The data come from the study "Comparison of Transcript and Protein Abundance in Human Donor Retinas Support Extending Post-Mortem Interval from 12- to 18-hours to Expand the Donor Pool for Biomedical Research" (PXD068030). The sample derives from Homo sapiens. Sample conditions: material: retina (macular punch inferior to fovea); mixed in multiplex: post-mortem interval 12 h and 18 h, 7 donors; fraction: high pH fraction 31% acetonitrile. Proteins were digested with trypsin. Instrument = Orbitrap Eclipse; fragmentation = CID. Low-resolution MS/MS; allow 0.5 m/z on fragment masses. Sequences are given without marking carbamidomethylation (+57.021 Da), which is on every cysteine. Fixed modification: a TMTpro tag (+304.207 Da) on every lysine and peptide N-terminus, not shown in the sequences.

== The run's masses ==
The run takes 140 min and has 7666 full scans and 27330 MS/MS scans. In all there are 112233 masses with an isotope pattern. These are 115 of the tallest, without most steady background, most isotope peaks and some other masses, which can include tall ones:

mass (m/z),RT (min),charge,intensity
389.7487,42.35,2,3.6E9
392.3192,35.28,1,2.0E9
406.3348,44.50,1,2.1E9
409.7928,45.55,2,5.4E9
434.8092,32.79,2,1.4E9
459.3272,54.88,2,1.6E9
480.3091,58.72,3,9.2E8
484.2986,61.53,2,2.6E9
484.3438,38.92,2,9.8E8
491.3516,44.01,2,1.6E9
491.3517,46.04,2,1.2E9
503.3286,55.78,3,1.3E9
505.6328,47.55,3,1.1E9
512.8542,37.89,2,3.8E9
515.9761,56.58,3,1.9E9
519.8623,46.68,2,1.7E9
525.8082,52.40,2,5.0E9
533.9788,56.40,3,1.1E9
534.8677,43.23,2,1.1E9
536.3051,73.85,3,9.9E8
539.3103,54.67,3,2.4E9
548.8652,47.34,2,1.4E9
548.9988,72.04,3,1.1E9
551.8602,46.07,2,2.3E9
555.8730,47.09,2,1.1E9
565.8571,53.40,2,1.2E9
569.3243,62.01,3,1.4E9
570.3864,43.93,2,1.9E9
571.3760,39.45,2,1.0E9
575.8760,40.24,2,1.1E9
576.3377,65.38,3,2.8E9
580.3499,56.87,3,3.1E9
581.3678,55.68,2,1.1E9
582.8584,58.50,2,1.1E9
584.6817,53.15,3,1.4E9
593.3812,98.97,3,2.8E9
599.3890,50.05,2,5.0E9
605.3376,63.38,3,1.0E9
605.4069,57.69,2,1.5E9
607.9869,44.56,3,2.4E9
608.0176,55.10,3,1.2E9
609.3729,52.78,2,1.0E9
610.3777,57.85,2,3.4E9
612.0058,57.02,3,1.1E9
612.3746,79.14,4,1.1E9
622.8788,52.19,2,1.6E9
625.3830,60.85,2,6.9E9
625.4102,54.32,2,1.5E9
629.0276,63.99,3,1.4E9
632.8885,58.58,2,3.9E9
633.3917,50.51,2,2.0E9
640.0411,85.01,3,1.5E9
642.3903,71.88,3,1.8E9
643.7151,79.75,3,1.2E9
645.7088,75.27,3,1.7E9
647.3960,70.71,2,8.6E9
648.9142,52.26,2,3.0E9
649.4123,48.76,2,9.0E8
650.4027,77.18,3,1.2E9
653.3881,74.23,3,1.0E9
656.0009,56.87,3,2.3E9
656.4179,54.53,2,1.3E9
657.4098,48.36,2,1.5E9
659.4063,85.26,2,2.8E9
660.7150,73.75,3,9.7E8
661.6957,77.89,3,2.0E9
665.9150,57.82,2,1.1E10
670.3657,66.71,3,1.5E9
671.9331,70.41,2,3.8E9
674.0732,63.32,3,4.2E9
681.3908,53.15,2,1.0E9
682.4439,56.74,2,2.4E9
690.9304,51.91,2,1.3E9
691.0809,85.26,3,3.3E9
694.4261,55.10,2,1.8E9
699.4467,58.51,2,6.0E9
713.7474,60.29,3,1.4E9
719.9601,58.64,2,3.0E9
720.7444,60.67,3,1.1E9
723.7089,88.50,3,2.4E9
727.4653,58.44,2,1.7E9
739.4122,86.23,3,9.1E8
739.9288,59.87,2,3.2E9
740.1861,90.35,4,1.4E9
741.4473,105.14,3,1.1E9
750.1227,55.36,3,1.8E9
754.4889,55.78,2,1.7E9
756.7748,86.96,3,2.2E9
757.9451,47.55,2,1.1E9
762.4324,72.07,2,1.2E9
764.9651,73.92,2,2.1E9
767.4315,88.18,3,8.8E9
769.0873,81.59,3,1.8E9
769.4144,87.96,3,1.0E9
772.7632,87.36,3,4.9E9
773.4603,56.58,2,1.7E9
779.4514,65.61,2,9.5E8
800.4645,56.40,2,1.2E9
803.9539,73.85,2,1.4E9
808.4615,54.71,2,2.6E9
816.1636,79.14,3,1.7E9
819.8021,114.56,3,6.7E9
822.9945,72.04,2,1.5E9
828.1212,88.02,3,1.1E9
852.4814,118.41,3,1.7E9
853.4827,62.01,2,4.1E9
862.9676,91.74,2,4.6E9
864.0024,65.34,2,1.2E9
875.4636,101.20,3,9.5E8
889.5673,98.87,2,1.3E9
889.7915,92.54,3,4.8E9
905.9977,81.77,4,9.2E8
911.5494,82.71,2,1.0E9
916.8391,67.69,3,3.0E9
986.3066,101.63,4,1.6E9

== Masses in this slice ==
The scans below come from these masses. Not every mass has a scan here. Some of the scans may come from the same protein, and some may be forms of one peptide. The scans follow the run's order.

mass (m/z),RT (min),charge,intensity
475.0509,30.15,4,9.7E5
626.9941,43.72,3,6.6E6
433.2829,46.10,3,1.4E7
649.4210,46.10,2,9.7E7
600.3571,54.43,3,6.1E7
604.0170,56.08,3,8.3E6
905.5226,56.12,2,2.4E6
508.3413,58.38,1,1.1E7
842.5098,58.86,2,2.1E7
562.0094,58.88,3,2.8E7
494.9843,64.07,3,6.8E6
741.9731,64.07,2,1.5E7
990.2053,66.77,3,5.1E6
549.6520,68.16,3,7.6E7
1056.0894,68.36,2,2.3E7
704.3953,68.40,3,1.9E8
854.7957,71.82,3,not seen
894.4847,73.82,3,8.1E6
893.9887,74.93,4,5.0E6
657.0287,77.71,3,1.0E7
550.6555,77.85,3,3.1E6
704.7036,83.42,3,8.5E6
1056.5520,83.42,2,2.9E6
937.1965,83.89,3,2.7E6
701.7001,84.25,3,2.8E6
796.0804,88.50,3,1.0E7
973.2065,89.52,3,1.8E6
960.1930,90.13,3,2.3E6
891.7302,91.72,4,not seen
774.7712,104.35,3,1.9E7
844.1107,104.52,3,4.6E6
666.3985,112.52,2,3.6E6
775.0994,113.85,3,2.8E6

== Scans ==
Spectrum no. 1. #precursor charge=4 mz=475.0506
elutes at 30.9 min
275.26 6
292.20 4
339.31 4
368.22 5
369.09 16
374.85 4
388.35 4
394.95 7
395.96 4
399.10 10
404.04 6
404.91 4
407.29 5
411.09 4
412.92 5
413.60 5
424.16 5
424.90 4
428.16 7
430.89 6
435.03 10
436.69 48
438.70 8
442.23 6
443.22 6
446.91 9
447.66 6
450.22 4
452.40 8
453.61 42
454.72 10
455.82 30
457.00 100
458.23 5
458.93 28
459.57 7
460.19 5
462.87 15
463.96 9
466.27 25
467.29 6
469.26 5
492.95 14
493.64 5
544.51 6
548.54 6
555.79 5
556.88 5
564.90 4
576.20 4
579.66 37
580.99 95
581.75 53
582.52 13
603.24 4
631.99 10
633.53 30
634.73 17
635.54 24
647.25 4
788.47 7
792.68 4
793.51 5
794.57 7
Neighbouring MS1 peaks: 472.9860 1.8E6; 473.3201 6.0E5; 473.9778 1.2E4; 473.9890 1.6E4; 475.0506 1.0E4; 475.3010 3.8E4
Peaks accounted for: no ion series assigned
Candidate: no peptide assigned

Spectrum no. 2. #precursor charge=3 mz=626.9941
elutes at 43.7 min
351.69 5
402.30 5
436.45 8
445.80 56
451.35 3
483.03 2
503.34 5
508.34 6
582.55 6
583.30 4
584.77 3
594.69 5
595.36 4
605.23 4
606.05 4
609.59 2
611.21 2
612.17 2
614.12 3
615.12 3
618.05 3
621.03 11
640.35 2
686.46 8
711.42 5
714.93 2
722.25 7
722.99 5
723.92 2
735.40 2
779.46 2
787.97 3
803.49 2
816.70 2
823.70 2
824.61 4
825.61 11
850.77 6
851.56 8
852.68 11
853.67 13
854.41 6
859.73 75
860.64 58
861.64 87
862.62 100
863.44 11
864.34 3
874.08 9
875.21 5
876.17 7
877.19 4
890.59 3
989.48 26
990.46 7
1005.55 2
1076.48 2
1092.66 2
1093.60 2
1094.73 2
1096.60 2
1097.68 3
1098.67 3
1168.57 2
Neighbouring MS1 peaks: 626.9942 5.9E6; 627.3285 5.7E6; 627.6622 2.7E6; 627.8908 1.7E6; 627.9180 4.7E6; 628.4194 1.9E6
Peaks accounted for: no ion series assigned
Candidate: unassigned

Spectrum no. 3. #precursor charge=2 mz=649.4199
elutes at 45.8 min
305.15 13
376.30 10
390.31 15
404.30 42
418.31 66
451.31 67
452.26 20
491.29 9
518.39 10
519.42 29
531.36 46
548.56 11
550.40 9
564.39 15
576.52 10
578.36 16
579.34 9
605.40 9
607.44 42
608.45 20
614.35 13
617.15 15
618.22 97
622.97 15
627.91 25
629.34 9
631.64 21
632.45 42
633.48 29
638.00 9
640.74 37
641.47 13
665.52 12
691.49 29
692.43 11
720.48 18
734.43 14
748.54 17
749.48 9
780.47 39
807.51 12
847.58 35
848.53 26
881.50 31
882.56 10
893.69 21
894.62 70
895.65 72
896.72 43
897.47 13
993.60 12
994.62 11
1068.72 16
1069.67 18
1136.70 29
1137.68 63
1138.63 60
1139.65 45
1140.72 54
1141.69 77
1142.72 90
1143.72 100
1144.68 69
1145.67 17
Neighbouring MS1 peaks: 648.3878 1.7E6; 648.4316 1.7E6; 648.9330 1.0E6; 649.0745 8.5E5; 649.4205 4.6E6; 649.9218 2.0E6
Peaks accounted for: 376.30 is a1 | 404.30 is b1 | 451.31 is y1 | 452.26 is y1 isotope | 491.29 is b2 | 550.40 is y2 or a3 | 578.36 is b3 | 607.44 is y3 | 608.45 is y3 isotope | 640.74 is p-H2O++ | 691.49 is b4 | 692.43 is b4 isotope | 720.48 is y4 | 748.54 is b5 | 749.48 is b5 isotope | 807.51 is y5 | 847.58 is b6 | 894.62 is y6
Candidate: VSSIGVK
Confidence: good
Not ruled out: none close
From: Ankyrin-2 (ANK2, Q01484) (or a close relative)

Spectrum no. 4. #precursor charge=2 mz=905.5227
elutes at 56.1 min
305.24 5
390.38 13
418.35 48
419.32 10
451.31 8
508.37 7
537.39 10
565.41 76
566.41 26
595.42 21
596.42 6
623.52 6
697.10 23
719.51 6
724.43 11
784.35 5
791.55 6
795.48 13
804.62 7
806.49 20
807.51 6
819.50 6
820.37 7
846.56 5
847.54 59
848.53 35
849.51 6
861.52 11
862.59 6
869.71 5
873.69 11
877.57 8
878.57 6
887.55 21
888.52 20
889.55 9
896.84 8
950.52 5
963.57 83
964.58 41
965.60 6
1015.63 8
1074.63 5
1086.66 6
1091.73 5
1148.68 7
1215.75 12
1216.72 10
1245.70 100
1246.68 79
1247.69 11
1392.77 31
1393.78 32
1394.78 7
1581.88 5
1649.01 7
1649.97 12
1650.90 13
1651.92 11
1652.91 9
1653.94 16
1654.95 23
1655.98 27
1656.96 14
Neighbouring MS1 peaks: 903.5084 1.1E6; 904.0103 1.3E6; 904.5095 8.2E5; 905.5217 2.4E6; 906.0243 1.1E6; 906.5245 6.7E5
Peaks accounted for: 390.38 is a1 | 418.35 is b1 | 419.32 is b1 isotope | 451.31 is y1 | 508.37 is y2 | 537.39 is a2 | 565.41 is b2 | 566.41 is b2 isotope | 595.42 is y3 | 596.42 is y3 isotope | 623.52 is y10++ | 697.10 is y11++ | 719.51 is b4 | 724.43 is y4 | 795.48 is y5 | 819.50 is a5 | 847.54 is b5 | 848.53 is b5 isotope | 896.84 is p-H2O++ | 963.57 is y7 | 964.58 is y7 isotope | 1015.63 is b7 | 1074.63 is y8-NH3 | 1086.66 is b8 | 1091.73 is y8 | 1148.68 is y9 | 1215.75 is b9 | 1216.72 is b9 isotope | 1245.70 is y10 | 1246.68 is y10 isotope | 1392.77 is y11 | 1393.78 is y11 isotope
Candidate: LFPGQPAAESGK
Confidence: firm
Not ruled out: none close
From: Tyrosine-protein phosphatase non-receptor type 13 (PTPN13, Q12923)

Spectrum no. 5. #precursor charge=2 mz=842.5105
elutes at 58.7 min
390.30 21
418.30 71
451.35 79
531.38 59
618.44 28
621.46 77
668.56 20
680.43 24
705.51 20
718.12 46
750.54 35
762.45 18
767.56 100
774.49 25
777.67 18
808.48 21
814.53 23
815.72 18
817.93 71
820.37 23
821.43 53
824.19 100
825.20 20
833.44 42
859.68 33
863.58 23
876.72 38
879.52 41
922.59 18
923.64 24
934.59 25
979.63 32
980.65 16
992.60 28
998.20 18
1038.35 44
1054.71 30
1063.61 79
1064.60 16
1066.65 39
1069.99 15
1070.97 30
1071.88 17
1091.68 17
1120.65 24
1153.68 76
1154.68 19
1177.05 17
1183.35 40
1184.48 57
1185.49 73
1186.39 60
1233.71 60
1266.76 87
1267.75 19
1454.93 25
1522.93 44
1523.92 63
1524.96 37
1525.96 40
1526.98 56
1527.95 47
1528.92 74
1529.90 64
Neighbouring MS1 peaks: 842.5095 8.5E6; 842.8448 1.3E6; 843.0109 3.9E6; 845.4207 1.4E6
Peaks accounted for: 390.30 is a1 | 418.30 is b1 | 451.35 is y1 | 531.38 is b2 | 618.44 is b3 | 621.46 is y3 | 705.51 is b4 | 750.54 is y4 | 762.45 is b5 | 821.43 is y5 | 833.44 is p-H2O++ | 863.58 is b6 | 922.59 is y6 | 934.59 is b7 | 979.63 is y7 | 980.65 is y7 isotope | 1063.61 is b8 | 1064.60 is b8 isotope | 1066.65 is y8 | 1120.65 is b9 | 1153.68 is y9 | 1154.68 is y9 isotope | 1233.71 is b10 | 1266.76 is y10 | 1267.75 is y10 isotope
Candidate: LLSSGTAEGLK
Confidence: firm
Not ruled out: none close
From: IgLON family member 5 (IGLON5, A6NGN9)

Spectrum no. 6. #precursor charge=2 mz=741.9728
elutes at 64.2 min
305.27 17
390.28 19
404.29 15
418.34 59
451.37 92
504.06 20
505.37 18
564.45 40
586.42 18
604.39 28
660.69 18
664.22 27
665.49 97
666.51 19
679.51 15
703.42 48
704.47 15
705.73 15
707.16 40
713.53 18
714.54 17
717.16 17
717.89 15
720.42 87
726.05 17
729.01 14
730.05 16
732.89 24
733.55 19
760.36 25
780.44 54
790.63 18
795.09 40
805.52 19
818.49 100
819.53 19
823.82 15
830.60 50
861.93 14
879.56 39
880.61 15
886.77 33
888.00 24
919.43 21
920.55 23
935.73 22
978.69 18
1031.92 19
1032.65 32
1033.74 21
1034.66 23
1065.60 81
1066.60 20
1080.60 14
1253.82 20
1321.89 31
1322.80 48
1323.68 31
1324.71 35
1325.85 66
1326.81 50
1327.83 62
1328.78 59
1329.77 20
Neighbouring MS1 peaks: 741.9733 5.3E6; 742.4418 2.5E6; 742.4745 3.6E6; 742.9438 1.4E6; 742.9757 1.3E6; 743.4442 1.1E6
Peaks accounted for: 390.28 is a1 | 418.34 is b1 | 451.37 is y1 | 505.37 is b2 | 564.45 is y2 | 586.42 is b3-H2O | 604.39 is b3 | 665.49 is y3 | 666.51 is y3 isotope | 703.42 is b4 | 704.47 is b4 isotope | 732.89 is p-H2O++ | 780.44 is y4 | 818.49 is b5 | 819.53 is b5 isotope | 879.56 is y5 | 880.61 is y5 isotope | 919.43 is b6 | 978.69 is y6 | 1032.65 is b7 | 1033.74 is b7 isotope | 1065.60 is y7 | 1066.60 is y7 isotope
Candidate: ISVVDTLK
Confidence: firm
Not ruled out: none close
From: Ankyrin-2 (ANK2, Q01484) (or a close relative)

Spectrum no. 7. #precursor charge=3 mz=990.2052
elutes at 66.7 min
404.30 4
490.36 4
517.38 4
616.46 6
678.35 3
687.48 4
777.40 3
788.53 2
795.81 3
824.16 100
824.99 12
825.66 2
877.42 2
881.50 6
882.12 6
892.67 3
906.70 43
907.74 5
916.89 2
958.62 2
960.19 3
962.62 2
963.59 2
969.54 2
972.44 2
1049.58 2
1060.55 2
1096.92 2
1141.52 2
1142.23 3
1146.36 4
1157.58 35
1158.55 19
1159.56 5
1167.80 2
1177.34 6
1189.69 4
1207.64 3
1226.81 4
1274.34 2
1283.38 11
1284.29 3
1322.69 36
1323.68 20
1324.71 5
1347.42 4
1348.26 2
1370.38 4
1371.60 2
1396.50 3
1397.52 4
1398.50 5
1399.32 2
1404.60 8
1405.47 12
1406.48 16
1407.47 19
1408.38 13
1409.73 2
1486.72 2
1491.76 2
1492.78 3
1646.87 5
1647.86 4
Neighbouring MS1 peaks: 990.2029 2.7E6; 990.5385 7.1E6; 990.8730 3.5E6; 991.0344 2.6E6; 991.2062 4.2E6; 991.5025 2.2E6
Peaks accounted for: 404.30 is b1 | 517.38 is b2 | 616.46 is b3 | 678.35 is y5 | 687.48 is b4 | 777.40 is y6 | 788.53 is b5 | 824.16 is y12++ | 881.50 is y13++ | 906.70 is b12++ | 1049.58 is b7 | 1060.55 is y9 | 1141.52 is y18++ | 1146.36 is b17++ | 1157.58 is y10 | 1158.55 is y10 isotope | 1177.34 is y19++ | 1207.64 is b9 | 1226.81 is y20++ | 1283.38 is y21++ | 1322.69 is b10 | 1323.68 is b10 isotope | 1347.42 is b20++ | 1646.87 is y12 | 1647.86 is y12 isotope
Candidate: VLVATCTSAN(deam)GKPPSVVSWETR
Confidence: firm
Not ruled out: none close
From: Nectin-1 (NECTIN1, Q15223)

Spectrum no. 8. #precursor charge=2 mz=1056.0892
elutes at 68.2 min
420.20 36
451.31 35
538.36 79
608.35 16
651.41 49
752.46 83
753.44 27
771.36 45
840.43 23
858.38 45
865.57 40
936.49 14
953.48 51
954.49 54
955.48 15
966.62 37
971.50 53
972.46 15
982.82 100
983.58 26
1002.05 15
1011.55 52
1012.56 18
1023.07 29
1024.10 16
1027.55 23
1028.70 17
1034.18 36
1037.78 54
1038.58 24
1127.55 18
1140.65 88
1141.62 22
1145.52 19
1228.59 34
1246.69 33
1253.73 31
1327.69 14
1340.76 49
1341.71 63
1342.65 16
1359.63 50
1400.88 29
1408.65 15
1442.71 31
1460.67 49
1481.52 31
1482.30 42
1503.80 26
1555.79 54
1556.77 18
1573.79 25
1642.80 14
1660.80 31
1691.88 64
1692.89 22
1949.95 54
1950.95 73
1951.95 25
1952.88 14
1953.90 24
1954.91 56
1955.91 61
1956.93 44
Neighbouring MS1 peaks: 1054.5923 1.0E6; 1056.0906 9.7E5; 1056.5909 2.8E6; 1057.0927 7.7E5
Peaks accounted for: 420.20 is b1 | 451.31 is y1 | 538.36 is y2 | 608.35 is b3 | 651.41 is y3 | 752.46 is y4 | 771.36 is b4 | 840.43 is b5-H2O | 858.38 is b5 | 865.57 is y5 | 953.48 is b6-H2O | 966.62 is y6 | 971.50 is b6 | 972.46 is b6 isotope | 1127.55 is b8-H2O | 1140.65 is y8 | 1141.62 is y8 isotope | 1145.52 is b8 | 1228.59 is b9-H2O | 1246.69 is b9 | 1253.73 is y9 | 1340.76 is y10 | 1341.71 is b10-H2O | 1342.65 is b10-H2O isotope | 1359.63 is b10 | 1442.71 is b11-H2O | 1460.67 is b11 | 1503.80 is y11 | 1555.79 is b12-H2O | 1556.77 is b12-H2O isotope | 1573.79 is b12 | 1642.80 is b13-H2O | 1660.80 is b13 | 1691.88 is y13 | 1692.89 is y13 isotope
Candidate: DSTYSLSSTLTLSK
Confidence: firm
Not ruled out: none close
From: Immunoglobulin kappa constant (IGKC, P01834) (or a close relative)

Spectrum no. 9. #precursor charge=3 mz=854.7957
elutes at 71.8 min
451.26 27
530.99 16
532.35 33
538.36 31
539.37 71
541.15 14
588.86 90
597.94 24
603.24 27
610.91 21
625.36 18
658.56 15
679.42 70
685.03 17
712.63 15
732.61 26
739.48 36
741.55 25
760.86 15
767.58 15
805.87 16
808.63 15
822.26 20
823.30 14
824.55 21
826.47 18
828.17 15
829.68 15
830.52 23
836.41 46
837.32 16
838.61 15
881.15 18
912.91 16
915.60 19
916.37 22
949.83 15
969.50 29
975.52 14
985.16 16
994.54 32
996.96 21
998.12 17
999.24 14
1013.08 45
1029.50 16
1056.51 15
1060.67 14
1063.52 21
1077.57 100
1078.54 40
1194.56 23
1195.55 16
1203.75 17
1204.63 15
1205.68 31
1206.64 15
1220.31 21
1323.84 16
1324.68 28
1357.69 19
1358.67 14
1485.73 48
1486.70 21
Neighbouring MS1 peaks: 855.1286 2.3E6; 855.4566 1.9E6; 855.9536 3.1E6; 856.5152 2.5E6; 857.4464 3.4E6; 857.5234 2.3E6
Peaks accounted for: 451.26 is y1 | 538.36 is y2 | 539.37 is y7++ | 588.86 is b8-H2O++ | 597.94 is b8++ | 603.24 is y8++ | 625.36 is y3 | 679.42 is b9++ | 685.03 is y9++ | 739.48 is y4 | 741.55 is y10++ | 949.83 is y14++ | 969.50 is b14++ | 994.54 is b6 | 1013.08 is b15++ | 1029.50 is y15++ | 1056.51 is b16++ | 1063.52 is b7-H2O | 1077.57 is y7 | 1078.54 is y7 isotope | 1194.56 is b8 | 1195.55 is b8 isotope | 1205.68 is y8 | 1206.64 is y8 isotope | 1357.69 is b9 | 1358.67 is b9 isotope | 1485.73 is b10 | 1486.70 is b10 isotope
Candidate: LSCSELSLYQPLQNSSK
Confidence: firm
Not ruled out: none close
From: Tyrosine-protein phosphatase non-receptor type 13 (PTPN13, Q12923)

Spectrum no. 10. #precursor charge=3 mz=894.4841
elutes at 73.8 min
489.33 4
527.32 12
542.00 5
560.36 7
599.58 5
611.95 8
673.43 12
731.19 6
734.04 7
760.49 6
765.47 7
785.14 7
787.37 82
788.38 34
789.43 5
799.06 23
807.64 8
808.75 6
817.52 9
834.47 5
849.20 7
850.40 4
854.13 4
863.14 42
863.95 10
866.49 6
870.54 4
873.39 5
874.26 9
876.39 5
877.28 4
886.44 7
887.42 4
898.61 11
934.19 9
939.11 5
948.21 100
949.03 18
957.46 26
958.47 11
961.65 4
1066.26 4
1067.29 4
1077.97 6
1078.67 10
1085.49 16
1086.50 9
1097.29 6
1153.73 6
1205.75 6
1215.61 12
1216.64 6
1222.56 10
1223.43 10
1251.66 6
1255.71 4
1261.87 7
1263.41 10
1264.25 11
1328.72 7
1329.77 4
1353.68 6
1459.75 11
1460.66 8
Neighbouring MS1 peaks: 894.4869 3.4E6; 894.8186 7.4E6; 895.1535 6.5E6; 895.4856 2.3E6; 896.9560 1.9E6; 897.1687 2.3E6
Peaks accounted for: 489.33 is b2 | 527.32 is y5 | 560.36 is b3 | 611.95 is y11++ | 673.43 is b4 | 734.04 is y13++ | 760.49 is b5 | 787.37 is y7 | 788.38 is y7 isotope | 799.06 is b13++ | 817.52 is b6 | 863.14 is b14++ | 886.44 is y8 | 887.42 is y8 isotope | 898.61 is b15++ | 948.21 is b16++ | 957.46 is y9 | 958.47 is y9 isotope | 961.65 is y18++ | 1077.97 is b18++ | 1085.49 is y10 | 1086.50 is y10 isotope | 1153.73 is y22++ | 1205.75 is b21++ | 1215.61 is b10 | 1216.64 is b10 isotope | 1222.56 is y11 | 1328.72 is b11 | 1329.77 is b11 isotope | 1353.68 is y12 | 1459.75 is b12 | 1460.66 is b12 isotope
Candidate: ALALSGPSVDLMHQAVPYPSAPR
Confidence: firm
Not ruled out: none close
From: Cone-rod homeobox protein (CRX, O43186)

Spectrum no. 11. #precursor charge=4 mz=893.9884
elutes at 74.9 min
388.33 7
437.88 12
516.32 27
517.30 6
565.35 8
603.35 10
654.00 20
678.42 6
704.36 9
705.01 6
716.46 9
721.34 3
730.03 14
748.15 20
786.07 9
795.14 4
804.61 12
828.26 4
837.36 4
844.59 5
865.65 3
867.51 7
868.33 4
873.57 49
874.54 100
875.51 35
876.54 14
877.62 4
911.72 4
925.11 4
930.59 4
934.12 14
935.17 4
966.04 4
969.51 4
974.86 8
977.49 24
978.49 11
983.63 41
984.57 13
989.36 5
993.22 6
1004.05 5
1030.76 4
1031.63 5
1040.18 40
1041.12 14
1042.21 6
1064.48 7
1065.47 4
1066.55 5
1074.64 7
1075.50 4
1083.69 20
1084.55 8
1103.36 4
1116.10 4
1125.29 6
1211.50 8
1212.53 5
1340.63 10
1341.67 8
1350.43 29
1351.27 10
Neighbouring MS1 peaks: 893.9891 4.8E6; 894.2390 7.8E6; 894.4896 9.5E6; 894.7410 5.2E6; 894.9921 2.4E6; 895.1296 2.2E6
Peaks accounted for: 437.88 is y5++ | 565.35 is y2 | 603.35 is b3-H2O | 654.00 is y6++ | 678.42 is y3 | 704.36 is y7++ | 748.15 is y8++ | 786.07 is b11-H2O++ | 804.61 is y9++ | 867.51 is b12-H2O++ | 874.54 is y5 | 875.51 is y5 isotope | 911.72 is y11++ | 934.12 is b13++ | 977.49 is b6 | 978.49 is b6 isotope | 983.63 is b14++ | 993.22 is y12++ | 1040.18 is b15++ | 1064.48 is b7 | 1065.47 is b7 isotope | 1066.55 is y13++ | 1074.64 is b16-H2O++ | 1083.69 is b16++ | 1211.50 is b8 | 1212.53 is b8 isotope | 1340.63 is b9 | 1341.67 is b9 isotope | 1350.43 is b18++
Candidate: TSQENISFETM(ox)YDVLSTKPVLNK
Confidence: firm
Not ruled out: none close
From: Acid ceramidase (ASAH1, Q13510)

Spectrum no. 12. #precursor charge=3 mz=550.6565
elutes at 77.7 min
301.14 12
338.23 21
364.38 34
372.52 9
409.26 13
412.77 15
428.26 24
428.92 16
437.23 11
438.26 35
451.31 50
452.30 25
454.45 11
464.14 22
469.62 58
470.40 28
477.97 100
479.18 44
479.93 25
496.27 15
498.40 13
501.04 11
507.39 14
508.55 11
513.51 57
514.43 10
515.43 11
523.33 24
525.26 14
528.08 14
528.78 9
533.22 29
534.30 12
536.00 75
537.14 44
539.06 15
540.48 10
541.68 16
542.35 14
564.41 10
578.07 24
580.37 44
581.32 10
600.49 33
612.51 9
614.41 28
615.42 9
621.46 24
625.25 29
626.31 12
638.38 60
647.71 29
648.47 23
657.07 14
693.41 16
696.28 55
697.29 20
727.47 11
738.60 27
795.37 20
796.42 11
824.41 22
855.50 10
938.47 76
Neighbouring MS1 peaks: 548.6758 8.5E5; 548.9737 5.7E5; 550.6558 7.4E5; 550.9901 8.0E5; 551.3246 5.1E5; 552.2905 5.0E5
Peaks accounted for: 338.23 is y2 | 409.26 is y3 | 477.97 is b6++ | 496.27 is y4 | 513.51 is b7++ | 578.07 is b8++ | 614.41 is b3 | 615.42 is b3 isotope | 621.46 is b9++ | 625.25 is y5 | 626.31 is y5 isotope | 657.07 is b10++ | 696.28 is y6 | 697.29 is y6 isotope | 727.47 is b4 | 738.60 is b11++ | 795.37 is y7 | 796.42 is y7 isotope | 855.50 is b5
Candidate: PVLLQVAESAYR
Confidence: firm
Not ruled out: none close
From: Electrogenic aspartate/glutamate antiporter SLC25A13, mitochondrial (SLC25A13, Q9UJS0)

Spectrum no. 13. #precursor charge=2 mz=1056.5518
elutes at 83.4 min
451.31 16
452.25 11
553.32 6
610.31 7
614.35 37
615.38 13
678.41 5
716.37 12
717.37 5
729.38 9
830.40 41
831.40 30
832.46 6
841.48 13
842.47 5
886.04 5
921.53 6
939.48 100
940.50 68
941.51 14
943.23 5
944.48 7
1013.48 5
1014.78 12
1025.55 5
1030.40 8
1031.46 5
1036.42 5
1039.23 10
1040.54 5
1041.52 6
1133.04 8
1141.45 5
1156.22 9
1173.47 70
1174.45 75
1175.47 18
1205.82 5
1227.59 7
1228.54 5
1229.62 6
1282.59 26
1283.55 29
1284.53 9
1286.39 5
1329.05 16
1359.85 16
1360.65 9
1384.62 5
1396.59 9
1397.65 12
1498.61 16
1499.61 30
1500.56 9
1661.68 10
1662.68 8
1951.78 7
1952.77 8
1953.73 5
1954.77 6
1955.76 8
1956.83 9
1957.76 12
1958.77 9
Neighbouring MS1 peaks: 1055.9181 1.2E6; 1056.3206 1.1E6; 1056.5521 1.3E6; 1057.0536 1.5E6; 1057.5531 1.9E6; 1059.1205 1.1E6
Peaks accounted for: 451.31 is y1 | 452.25 is b1 | 553.32 is b2 | 614.35 is y2 | 615.38 is y2 isotope | 716.37 is b3 | 717.37 is b3 isotope | 729.38 is y3 | 830.40 is b4 | 842.47 is y4 | 921.53 is y5-H2O | 939.48 is y5 | 940.50 is y5 isotope | 1030.40 is a6 | 1036.42 is y6-H2O | 1040.54 is b6-H2O | 1041.52 is b6-NH3 | 1173.47 is b7 | 1282.59 is y8 | 1396.59 is y9 | 1498.61 is b10 | 1661.68 is b11 | 1662.68 is b11 isotope
Candidate: FTYNPMDPLDYK
Confidence: firm
Not ruled out: none close
From: Cone-rod homeobox protein (CRX, O43186)

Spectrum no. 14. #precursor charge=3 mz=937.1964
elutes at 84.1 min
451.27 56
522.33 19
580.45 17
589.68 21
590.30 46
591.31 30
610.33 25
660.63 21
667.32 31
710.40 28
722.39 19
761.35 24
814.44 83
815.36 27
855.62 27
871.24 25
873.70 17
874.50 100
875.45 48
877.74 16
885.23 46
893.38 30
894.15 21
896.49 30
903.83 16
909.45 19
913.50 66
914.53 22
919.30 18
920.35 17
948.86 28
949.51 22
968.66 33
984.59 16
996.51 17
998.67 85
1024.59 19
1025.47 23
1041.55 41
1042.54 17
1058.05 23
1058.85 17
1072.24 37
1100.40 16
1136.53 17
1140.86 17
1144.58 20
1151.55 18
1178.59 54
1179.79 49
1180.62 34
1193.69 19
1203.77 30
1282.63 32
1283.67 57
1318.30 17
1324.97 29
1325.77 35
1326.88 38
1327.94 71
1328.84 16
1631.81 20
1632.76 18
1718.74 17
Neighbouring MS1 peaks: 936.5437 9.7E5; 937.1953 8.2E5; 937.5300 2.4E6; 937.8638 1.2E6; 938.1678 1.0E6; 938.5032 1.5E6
Peaks accounted for: 451.27 is y1 | 580.45 is y2 | 667.32 is y3 | 710.40 is b10++ | 761.35 is b4 | 814.44 is y4 | 815.36 is y4 isotope | 855.62 is y12++ | 874.50 is b5 | 875.45 is b5 isotope | 885.23 is b13++ | 896.49 is y5-NH3 | 913.50 is y5 | 914.53 is y5 isotope | 948.86 is b14++ | 968.66 is y14++ | 998.67 is b15++ | 1025.47 is y15++ | 1041.55 is y6 | 1042.54 is y6 isotope | 1072.24 is b16++ | 1144.58 is y17-NH3++ or y17-H2O++ | 1178.59 is y7 | 1203.77 is y18++ | 1631.81 is b12 | 1632.76 is b12 isotope
Candidate: VTQQLPEYGVLVHQVFSEK
Confidence: firm
Not ruled out: none close
From: FERM and PDZ domain-containing protein 2 (FRMPD2, Q68DX3)

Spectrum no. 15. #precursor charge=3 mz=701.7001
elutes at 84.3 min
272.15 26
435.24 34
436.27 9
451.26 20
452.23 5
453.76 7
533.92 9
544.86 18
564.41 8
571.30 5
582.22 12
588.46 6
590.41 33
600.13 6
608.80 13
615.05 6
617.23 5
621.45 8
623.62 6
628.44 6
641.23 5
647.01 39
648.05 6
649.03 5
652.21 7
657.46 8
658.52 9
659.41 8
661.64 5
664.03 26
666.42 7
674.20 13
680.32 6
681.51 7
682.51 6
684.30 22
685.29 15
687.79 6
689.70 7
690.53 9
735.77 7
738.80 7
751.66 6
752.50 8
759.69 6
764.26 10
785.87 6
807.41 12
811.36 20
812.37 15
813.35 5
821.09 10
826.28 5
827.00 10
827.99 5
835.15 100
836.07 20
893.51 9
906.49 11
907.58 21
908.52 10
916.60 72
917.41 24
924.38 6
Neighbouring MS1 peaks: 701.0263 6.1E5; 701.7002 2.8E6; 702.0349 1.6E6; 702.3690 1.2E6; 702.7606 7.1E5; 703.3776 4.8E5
Peaks accounted for: 272.15 is y2 | 435.24 is y3 | 436.27 is y3 isotope | 533.92 is b8++ | 582.22 is y4 | 590.41 is b9++ | 621.45 is b4 | 647.01 is b10++ | 807.41 is b6 | 811.36 is y6 | 835.15 is b13++ | 906.49 is b7 | 907.58 is b14-H2O++ | 916.60 is b14++ | 924.38 is y7
Candidate: SGTASVVCLLNN(deam)FYPR
Confidence: fair
Not ruled out: SGTASVVCLLN(deam)NFYPR (speculative)
From: Immunoglobulin kappa constant (IGKC, P01834) (or a close relative)

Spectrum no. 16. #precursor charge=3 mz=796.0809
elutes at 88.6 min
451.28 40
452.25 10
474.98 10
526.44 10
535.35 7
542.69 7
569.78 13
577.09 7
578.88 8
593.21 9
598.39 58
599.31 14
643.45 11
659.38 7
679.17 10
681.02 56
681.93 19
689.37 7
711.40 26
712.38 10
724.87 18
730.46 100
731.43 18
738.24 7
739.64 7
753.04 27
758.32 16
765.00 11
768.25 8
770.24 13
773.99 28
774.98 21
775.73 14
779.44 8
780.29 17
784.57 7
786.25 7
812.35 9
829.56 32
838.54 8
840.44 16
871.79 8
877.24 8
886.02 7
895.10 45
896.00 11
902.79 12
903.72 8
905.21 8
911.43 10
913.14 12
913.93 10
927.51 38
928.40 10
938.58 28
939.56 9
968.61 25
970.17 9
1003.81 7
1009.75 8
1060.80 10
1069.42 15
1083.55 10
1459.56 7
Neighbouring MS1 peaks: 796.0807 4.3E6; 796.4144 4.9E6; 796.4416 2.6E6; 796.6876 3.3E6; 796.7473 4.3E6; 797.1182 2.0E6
Peaks accounted for: 451.28 is y1 | 452.25 is y1 isotope | 535.35 is b7++ | 569.78 is b8-H2O++ | 578.88 is b8++ | 598.39 is y2 | 599.31 is y2 isotope | 643.45 is b9-H2O++ | 659.38 is y9++ | 681.02 is b10++ | 711.40 is y3 | 712.38 is y3 isotope | 730.46 is b11++ | 765.00 is b12-H2O++ | 773.99 is b12++ | 812.35 is b4 | 829.56 is b13-H2O++ | 838.54 is b13++ | 840.44 is y4 | 886.02 is b14-H2O++ | 895.10 is b14++ | 927.51 is y5 | 928.40 is y5 isotope | 968.61 is b15++ | 1069.42 is b7 | 1083.55 is y7 | 1459.56 is b11
Candidate: NDFMGSLSFGVSELM(ox)K
Confidence: firm
Not ruled out: none close
From: Protein kinase C alpha type (PRKCA, P17252)

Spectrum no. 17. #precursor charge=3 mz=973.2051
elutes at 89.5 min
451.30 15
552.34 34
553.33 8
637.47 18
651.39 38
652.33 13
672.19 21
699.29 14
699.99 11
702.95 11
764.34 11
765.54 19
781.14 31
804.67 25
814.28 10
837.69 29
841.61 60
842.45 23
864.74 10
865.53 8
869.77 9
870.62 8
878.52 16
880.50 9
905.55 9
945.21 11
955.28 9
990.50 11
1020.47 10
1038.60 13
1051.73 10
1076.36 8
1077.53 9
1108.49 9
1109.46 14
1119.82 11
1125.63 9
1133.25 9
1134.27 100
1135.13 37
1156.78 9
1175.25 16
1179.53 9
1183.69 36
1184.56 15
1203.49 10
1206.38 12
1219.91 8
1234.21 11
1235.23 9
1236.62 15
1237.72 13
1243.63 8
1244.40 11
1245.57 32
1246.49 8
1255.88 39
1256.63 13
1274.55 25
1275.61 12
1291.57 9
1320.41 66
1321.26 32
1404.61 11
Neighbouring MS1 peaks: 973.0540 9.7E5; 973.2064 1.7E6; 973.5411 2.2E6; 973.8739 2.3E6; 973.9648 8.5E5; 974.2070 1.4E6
Peaks accounted for: 451.30 is y1 | 552.34 is y2 | 553.33 is y2 isotope | 651.39 is y3 | 652.33 is y3 isotope | 702.95 is b10++ | 764.34 is y4 | 841.61 is b12++ | 878.52 is y5 | 905.55 is b14++ | 990.50 is b6 | 1020.47 is b16++ | 1077.53 is b7 or b17++ | 1108.49 is y7 | 1134.27 is b18++ | 1179.53 is y8 | 1183.69 is b19++ | 1234.21 is b20++ | 1236.62 is y9 | 1237.72 is y9 isotope
Candidate: NQMQIASTLLNYGAETNIVTK
Confidence: firm
Not ruled out: none close
From: Ankyrin-2 (ANK2, Q01484)

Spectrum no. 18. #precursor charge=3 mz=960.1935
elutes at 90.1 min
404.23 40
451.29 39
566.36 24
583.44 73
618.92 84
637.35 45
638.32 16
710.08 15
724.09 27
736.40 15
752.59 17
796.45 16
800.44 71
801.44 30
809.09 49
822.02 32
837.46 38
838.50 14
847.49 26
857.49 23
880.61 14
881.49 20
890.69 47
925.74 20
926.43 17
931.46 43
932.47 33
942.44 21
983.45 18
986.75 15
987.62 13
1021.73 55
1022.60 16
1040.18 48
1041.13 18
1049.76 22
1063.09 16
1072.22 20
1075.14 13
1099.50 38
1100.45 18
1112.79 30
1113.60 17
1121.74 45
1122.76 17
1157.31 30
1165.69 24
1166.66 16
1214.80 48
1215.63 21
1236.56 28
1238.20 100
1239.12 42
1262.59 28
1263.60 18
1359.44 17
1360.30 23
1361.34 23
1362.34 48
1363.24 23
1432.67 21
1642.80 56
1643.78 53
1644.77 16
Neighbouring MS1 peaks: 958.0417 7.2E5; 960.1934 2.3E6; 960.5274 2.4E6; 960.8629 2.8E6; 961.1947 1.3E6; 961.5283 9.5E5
Peaks accounted for: 404.23 is b1 | 451.29 is y1 | 566.36 is y2 | 583.44 is b8++ | 618.92 is b9++ | 637.35 is y3 | 638.32 is y3 isotope | 724.09 is b11++ | 736.40 is y4 | 752.59 is b12++ | 800.44 is b5 | 801.44 is b5 isotope | 809.09 is b13++ | 822.02 is y12++ | 837.46 is y5 | 838.50 is y5 isotope | 857.49 is y13++ | 881.49 is b14-H2O++ | 890.69 is b14++ | 926.43 is y14++ | 931.46 is b6 | 1021.73 is b16++ | 1040.18 is y16++ | 1063.09 is b17-H2O++ | 1072.22 is b17++ | 1099.50 is y7 | 1100.45 is y7 isotope | 1112.79 is b18-H2O++ | 1121.74 is b18++ | 1157.31 is b19++ | 1165.69 is b8 | 1166.66 is b8 isotope | 1214.80 is b20++ | 1236.56 is b9 | 1238.20 is y20++ | 1262.59 is y8 | 1263.60 is y8 isotope | 1432.67 is y10 | 1642.80 is y12 | 1643.78 is y12 isotope
Candidate: VPLADMPHAPIGLYFDTVADK
Confidence: firm
Not ruled out: none close
From: Dual specificity protein phosphatase 14 (DUSP14, O95147)

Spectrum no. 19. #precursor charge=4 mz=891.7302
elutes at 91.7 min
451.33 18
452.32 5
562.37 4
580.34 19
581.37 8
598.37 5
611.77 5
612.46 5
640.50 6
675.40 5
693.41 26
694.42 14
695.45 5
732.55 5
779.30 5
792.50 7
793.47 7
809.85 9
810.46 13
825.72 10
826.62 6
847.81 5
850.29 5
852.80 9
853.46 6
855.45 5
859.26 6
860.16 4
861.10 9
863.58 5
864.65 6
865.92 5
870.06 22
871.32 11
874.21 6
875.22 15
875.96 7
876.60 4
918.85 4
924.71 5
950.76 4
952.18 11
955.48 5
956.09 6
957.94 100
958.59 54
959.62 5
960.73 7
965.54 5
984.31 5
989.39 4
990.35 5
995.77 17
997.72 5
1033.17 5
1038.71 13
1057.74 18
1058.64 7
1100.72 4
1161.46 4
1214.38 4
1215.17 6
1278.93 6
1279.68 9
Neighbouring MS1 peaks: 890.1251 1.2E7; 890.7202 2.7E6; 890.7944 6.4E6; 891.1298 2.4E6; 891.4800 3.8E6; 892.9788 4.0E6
Peaks accounted for: 451.33 is y1 | 452.32 is y1 isotope | 562.37 is y2-H2O | 580.34 is y2 | 581.37 is y2 isotope | 675.40 is y3-H2O | 693.41 is y3 | 694.42 is y3 isotope | 792.50 is y4 | 825.72 is b10++ | 875.22 is b11++ | 957.94 is y14++ | 1100.72 is b15++ | 1279.68 is b7
Candidate: KAEGDLGPSWVCGFSNLESQVLEK at M+1
Confidence: good
Not ruled out: KAEGDLGPSWVCGFSN(deam)LESQVLEK (speculative)
From: Tubulin-specific chaperone C (TBCC, Q15814)

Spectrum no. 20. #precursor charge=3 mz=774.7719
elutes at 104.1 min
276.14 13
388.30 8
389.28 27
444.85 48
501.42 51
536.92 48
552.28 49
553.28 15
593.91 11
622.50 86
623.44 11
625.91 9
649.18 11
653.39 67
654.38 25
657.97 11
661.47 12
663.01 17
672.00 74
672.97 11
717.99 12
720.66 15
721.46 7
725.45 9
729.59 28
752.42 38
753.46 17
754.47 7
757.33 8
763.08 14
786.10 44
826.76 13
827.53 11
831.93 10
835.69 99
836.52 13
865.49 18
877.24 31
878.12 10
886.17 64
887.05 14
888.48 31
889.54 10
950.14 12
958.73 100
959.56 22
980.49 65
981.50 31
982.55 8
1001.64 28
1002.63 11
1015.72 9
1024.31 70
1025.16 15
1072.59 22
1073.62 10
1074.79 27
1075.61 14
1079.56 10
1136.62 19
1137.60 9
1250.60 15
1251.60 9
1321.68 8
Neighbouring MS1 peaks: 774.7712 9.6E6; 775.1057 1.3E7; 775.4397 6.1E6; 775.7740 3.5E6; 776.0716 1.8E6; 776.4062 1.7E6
Peaks accounted for: 276.14 is y2 | 388.30 is b4++ | 389.28 is y3 | 444.85 is b5++ | 501.42 is b6++ | 536.92 is b7++ | 552.28 is y4 | 553.28 is y4 isotope | 622.50 is b9++ | 625.91 is y11++ | 653.39 is y5 | 654.38 is y5 isotope | 661.47 is y12++ or b3 | 663.01 is b10-H2O++ | 672.00 is b10++ | 717.99 is y13++ | 729.59 is b11++ | 752.42 is y6 | 753.46 is y6 isotope | 757.33 is b4-H2O | 786.10 is b12++ | 831.93 is y15++ | 835.69 is b13++ | 865.49 is y7 | 877.24 is b14-H2O++ | 886.17 is b14++ | 888.48 is b5 | 889.54 is b5 isotope | 958.73 is b15-H2O++ | 980.49 is y8 | 981.50 is y8 isotope | 1001.64 is b6 | 1002.63 is b6 isotope | 1024.31 is b16++ | 1072.59 is b7 | 1073.62 is b7 isotope | 1074.79 is b17++ | 1079.56 is y9 | 1136.62 is y10 | 1137.60 is y10 isotope | 1250.60 is y11 | 1251.60 is y11 isotope | 1321.68 is y12
Candidate: VQENLLANGVDLVTYITR
Confidence: firm
Not ruled out: none close
From: V-type proton ATPase subunit C 1 (ATP6V1C1, P21283)

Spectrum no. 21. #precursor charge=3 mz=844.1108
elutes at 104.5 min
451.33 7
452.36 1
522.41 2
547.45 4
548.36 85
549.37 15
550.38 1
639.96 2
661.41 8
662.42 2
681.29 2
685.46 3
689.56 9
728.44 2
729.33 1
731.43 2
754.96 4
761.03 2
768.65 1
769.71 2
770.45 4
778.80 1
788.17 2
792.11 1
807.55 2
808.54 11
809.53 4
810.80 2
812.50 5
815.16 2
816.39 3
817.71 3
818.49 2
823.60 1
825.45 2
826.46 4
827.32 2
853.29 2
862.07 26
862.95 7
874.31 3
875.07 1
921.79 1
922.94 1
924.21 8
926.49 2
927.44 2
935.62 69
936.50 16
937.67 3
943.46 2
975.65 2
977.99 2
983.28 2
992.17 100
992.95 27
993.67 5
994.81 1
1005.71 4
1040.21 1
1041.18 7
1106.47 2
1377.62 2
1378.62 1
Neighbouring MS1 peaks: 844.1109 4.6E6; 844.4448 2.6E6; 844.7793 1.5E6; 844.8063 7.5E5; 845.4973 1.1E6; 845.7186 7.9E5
Peaks accounted for: 451.33 is y1 | 452.36 is y1 isotope | 548.36 is y2 | 549.37 is y2 isotope | 639.96 is b8++ | 661.41 is y3 | 662.42 is y3 isotope | 689.56 is b9++ | 754.96 is b10++ | 808.54 is y4 | 809.53 is y4 isotope | 812.50 is b11++ | 862.07 is b12++ | 935.62 is b13++ | 943.46 is b5 | 992.17 is b14++ | 1005.71 is y6-NH3
Candidate: EFFSQYGDVMDVFIPK
Confidence: firm
Not ruled out: none close
From: TAR DNA-binding protein 43 (TARDBP, Q13148)

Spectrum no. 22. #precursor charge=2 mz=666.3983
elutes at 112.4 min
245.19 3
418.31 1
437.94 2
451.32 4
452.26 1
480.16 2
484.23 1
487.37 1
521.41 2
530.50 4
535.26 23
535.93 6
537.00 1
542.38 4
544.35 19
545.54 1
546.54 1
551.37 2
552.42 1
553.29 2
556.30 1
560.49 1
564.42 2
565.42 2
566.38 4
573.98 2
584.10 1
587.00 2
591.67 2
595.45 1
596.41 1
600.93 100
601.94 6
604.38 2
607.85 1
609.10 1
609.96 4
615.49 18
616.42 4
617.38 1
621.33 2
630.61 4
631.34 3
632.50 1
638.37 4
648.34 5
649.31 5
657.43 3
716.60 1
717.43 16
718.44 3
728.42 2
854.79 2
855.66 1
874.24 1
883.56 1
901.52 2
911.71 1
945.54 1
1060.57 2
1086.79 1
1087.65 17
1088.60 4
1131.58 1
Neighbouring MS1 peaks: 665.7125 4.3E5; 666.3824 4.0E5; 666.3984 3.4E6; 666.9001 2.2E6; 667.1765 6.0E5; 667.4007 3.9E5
Peaks accounted for: no ion series assigned
Candidate: unassigned

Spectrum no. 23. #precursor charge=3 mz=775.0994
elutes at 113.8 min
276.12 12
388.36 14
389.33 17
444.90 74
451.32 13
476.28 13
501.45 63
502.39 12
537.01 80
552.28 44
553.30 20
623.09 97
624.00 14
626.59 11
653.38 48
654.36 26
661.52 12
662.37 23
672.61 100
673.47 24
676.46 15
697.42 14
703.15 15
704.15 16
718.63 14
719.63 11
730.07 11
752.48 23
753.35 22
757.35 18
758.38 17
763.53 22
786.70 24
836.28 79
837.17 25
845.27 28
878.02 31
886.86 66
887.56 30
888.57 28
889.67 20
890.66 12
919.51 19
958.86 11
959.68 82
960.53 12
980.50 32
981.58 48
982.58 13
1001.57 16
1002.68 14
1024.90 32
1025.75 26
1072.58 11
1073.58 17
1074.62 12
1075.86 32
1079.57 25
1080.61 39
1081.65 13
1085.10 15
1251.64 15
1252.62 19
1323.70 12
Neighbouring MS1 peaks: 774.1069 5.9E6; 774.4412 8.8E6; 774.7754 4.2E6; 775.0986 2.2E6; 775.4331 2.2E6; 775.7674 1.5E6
Compared with scan 20, the neutral mass is about 0.98 Da heavier. Recurring here: that scan's b11++, y2, y3, y4, y5, y6, y8 and y9.
Peaks accounted for: 276.12 is y2 | 389.33 is y3 | 444.90 is b5++ | 501.45 is b6++ | 552.28 is y4 | 553.30 is y4 isotope | 623.09 is b9++ | 626.59 is y11++ | 653.38 is y5 | 654.36 is y5 isotope | 672.61 is b10++ | 718.63 is y13++ | 730.07 is b11++ | 752.48 is y6 | 757.35 is b4-H2O | 786.70 is b12++ | 836.28 is b13++ | 886.86 is b14++ | 980.50 is y8 | 1001.57 is b6 | 1024.90 is b16++ | 1072.58 is b7 | 1079.57 is y9 | 1251.64 is y11
Candidate: VQENLLAN(deam)GVDLVTYITR
Confidence: good
Not ruled out: none close
From: V-type proton ATPase subunit C 1 (ATP6V1C1, P21283)

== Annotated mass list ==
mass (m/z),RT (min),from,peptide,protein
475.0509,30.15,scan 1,unassigned,-
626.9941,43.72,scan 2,unassigned,-
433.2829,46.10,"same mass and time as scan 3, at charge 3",VSSIGVK,ANK2 (or a close relative)
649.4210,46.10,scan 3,VSSIGVK,ANK2 (or a close relative)
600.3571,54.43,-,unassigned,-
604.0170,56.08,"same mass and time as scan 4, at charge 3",LFPGQPAAESGK,PTPN13
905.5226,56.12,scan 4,LFPGQPAAESGK,PTPN13
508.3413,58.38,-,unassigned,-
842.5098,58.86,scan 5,LLSSGTAEGLK,IGLON5
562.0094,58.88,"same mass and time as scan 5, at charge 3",LLSSGTAEGLK,IGLON5
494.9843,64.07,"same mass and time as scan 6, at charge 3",ISVVDTLK,ANK2 (or a close relative)
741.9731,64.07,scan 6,ISVVDTLK,ANK2 (or a close relative)
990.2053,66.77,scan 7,VLVATCTSAN(deam)GKPPSVVSWETR,NECTIN1
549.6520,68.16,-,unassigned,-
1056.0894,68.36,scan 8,DSTYSLSSTLTLSK,IGKC (or a close relative)
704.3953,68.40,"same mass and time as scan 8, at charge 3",DSTYSLSSTLTLSK,IGKC (or a close relative)
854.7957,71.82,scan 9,LSCSELSLYQPLQNSSK,PTPN13
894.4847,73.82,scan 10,ALALSGPSVDLMHQAVPYPSAPR,CRX
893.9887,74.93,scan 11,TSQENISFETM(ox)YDVLSTKPVLNK,ASAH1
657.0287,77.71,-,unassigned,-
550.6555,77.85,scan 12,PVLLQVAESAYR,SLC25A13
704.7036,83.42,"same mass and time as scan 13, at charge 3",FTYNPMDPLDYK,CRX
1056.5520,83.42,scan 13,FTYNPMDPLDYK,CRX
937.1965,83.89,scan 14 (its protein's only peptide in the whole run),VTQQLPEYGVLVHQVFSEK,FRMPD2 (rests on one peptide)
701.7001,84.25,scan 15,SGTASVVCLLNN(deam)FYPR (site uncertain),IGKC (or a close relative)
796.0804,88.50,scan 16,NDFMGSLSFGVSELM(ox)K,PRKCA
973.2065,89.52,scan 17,NQMQIASTLLNYGAETNIVTK,ANK2
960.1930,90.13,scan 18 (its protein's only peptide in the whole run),VPLADMPHAPIGLYFDTVADK,DUSP14 (rests on one peptide)
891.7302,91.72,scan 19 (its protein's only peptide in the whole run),KAEGDLGPSWVCGFSNLESQVLEK at M+1,TBCC (rests on one peptide)
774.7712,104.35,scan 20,VQENLLANGVDLVTYITR,ATP6V1C1
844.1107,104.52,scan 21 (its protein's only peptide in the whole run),EFFSQYGDVMDVFIPK,TARDBP (rests on one peptide)
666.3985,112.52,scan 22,unassigned,-
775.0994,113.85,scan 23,VQENLLAN(deam)GVDLVTYITR,ATP6V1C1

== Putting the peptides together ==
- Scans 3, 6 and 17: 3 peptides of Ankyrin-2 (ANK2, Q01484). These scans cover residues 640-660, 807-814 and 2070-2076 of its 3957 residues. 2 of the peptides could also come from a close relative.
- Scans 4 and 9: 2 peptides of Tyrosine-protein phosphatase non-receptor type 13 (PTPN13, Q12923). These scans cover residues 935-951 and 1536-1547 of its 2485 residues.
- Scans 8 and 15: 2 peptides of Immunoglobulin kappa constant (IGKC, P01834). These scans cover residues 20-35 and 63-76 of its 107 residues. Each could also come from a close relative.
- Scans 10 and 13: 2 peptides of Cone-rod homeobox protein (CRX, O43186). These scans cover residues 15-37 and 278-289 of its 299 residues.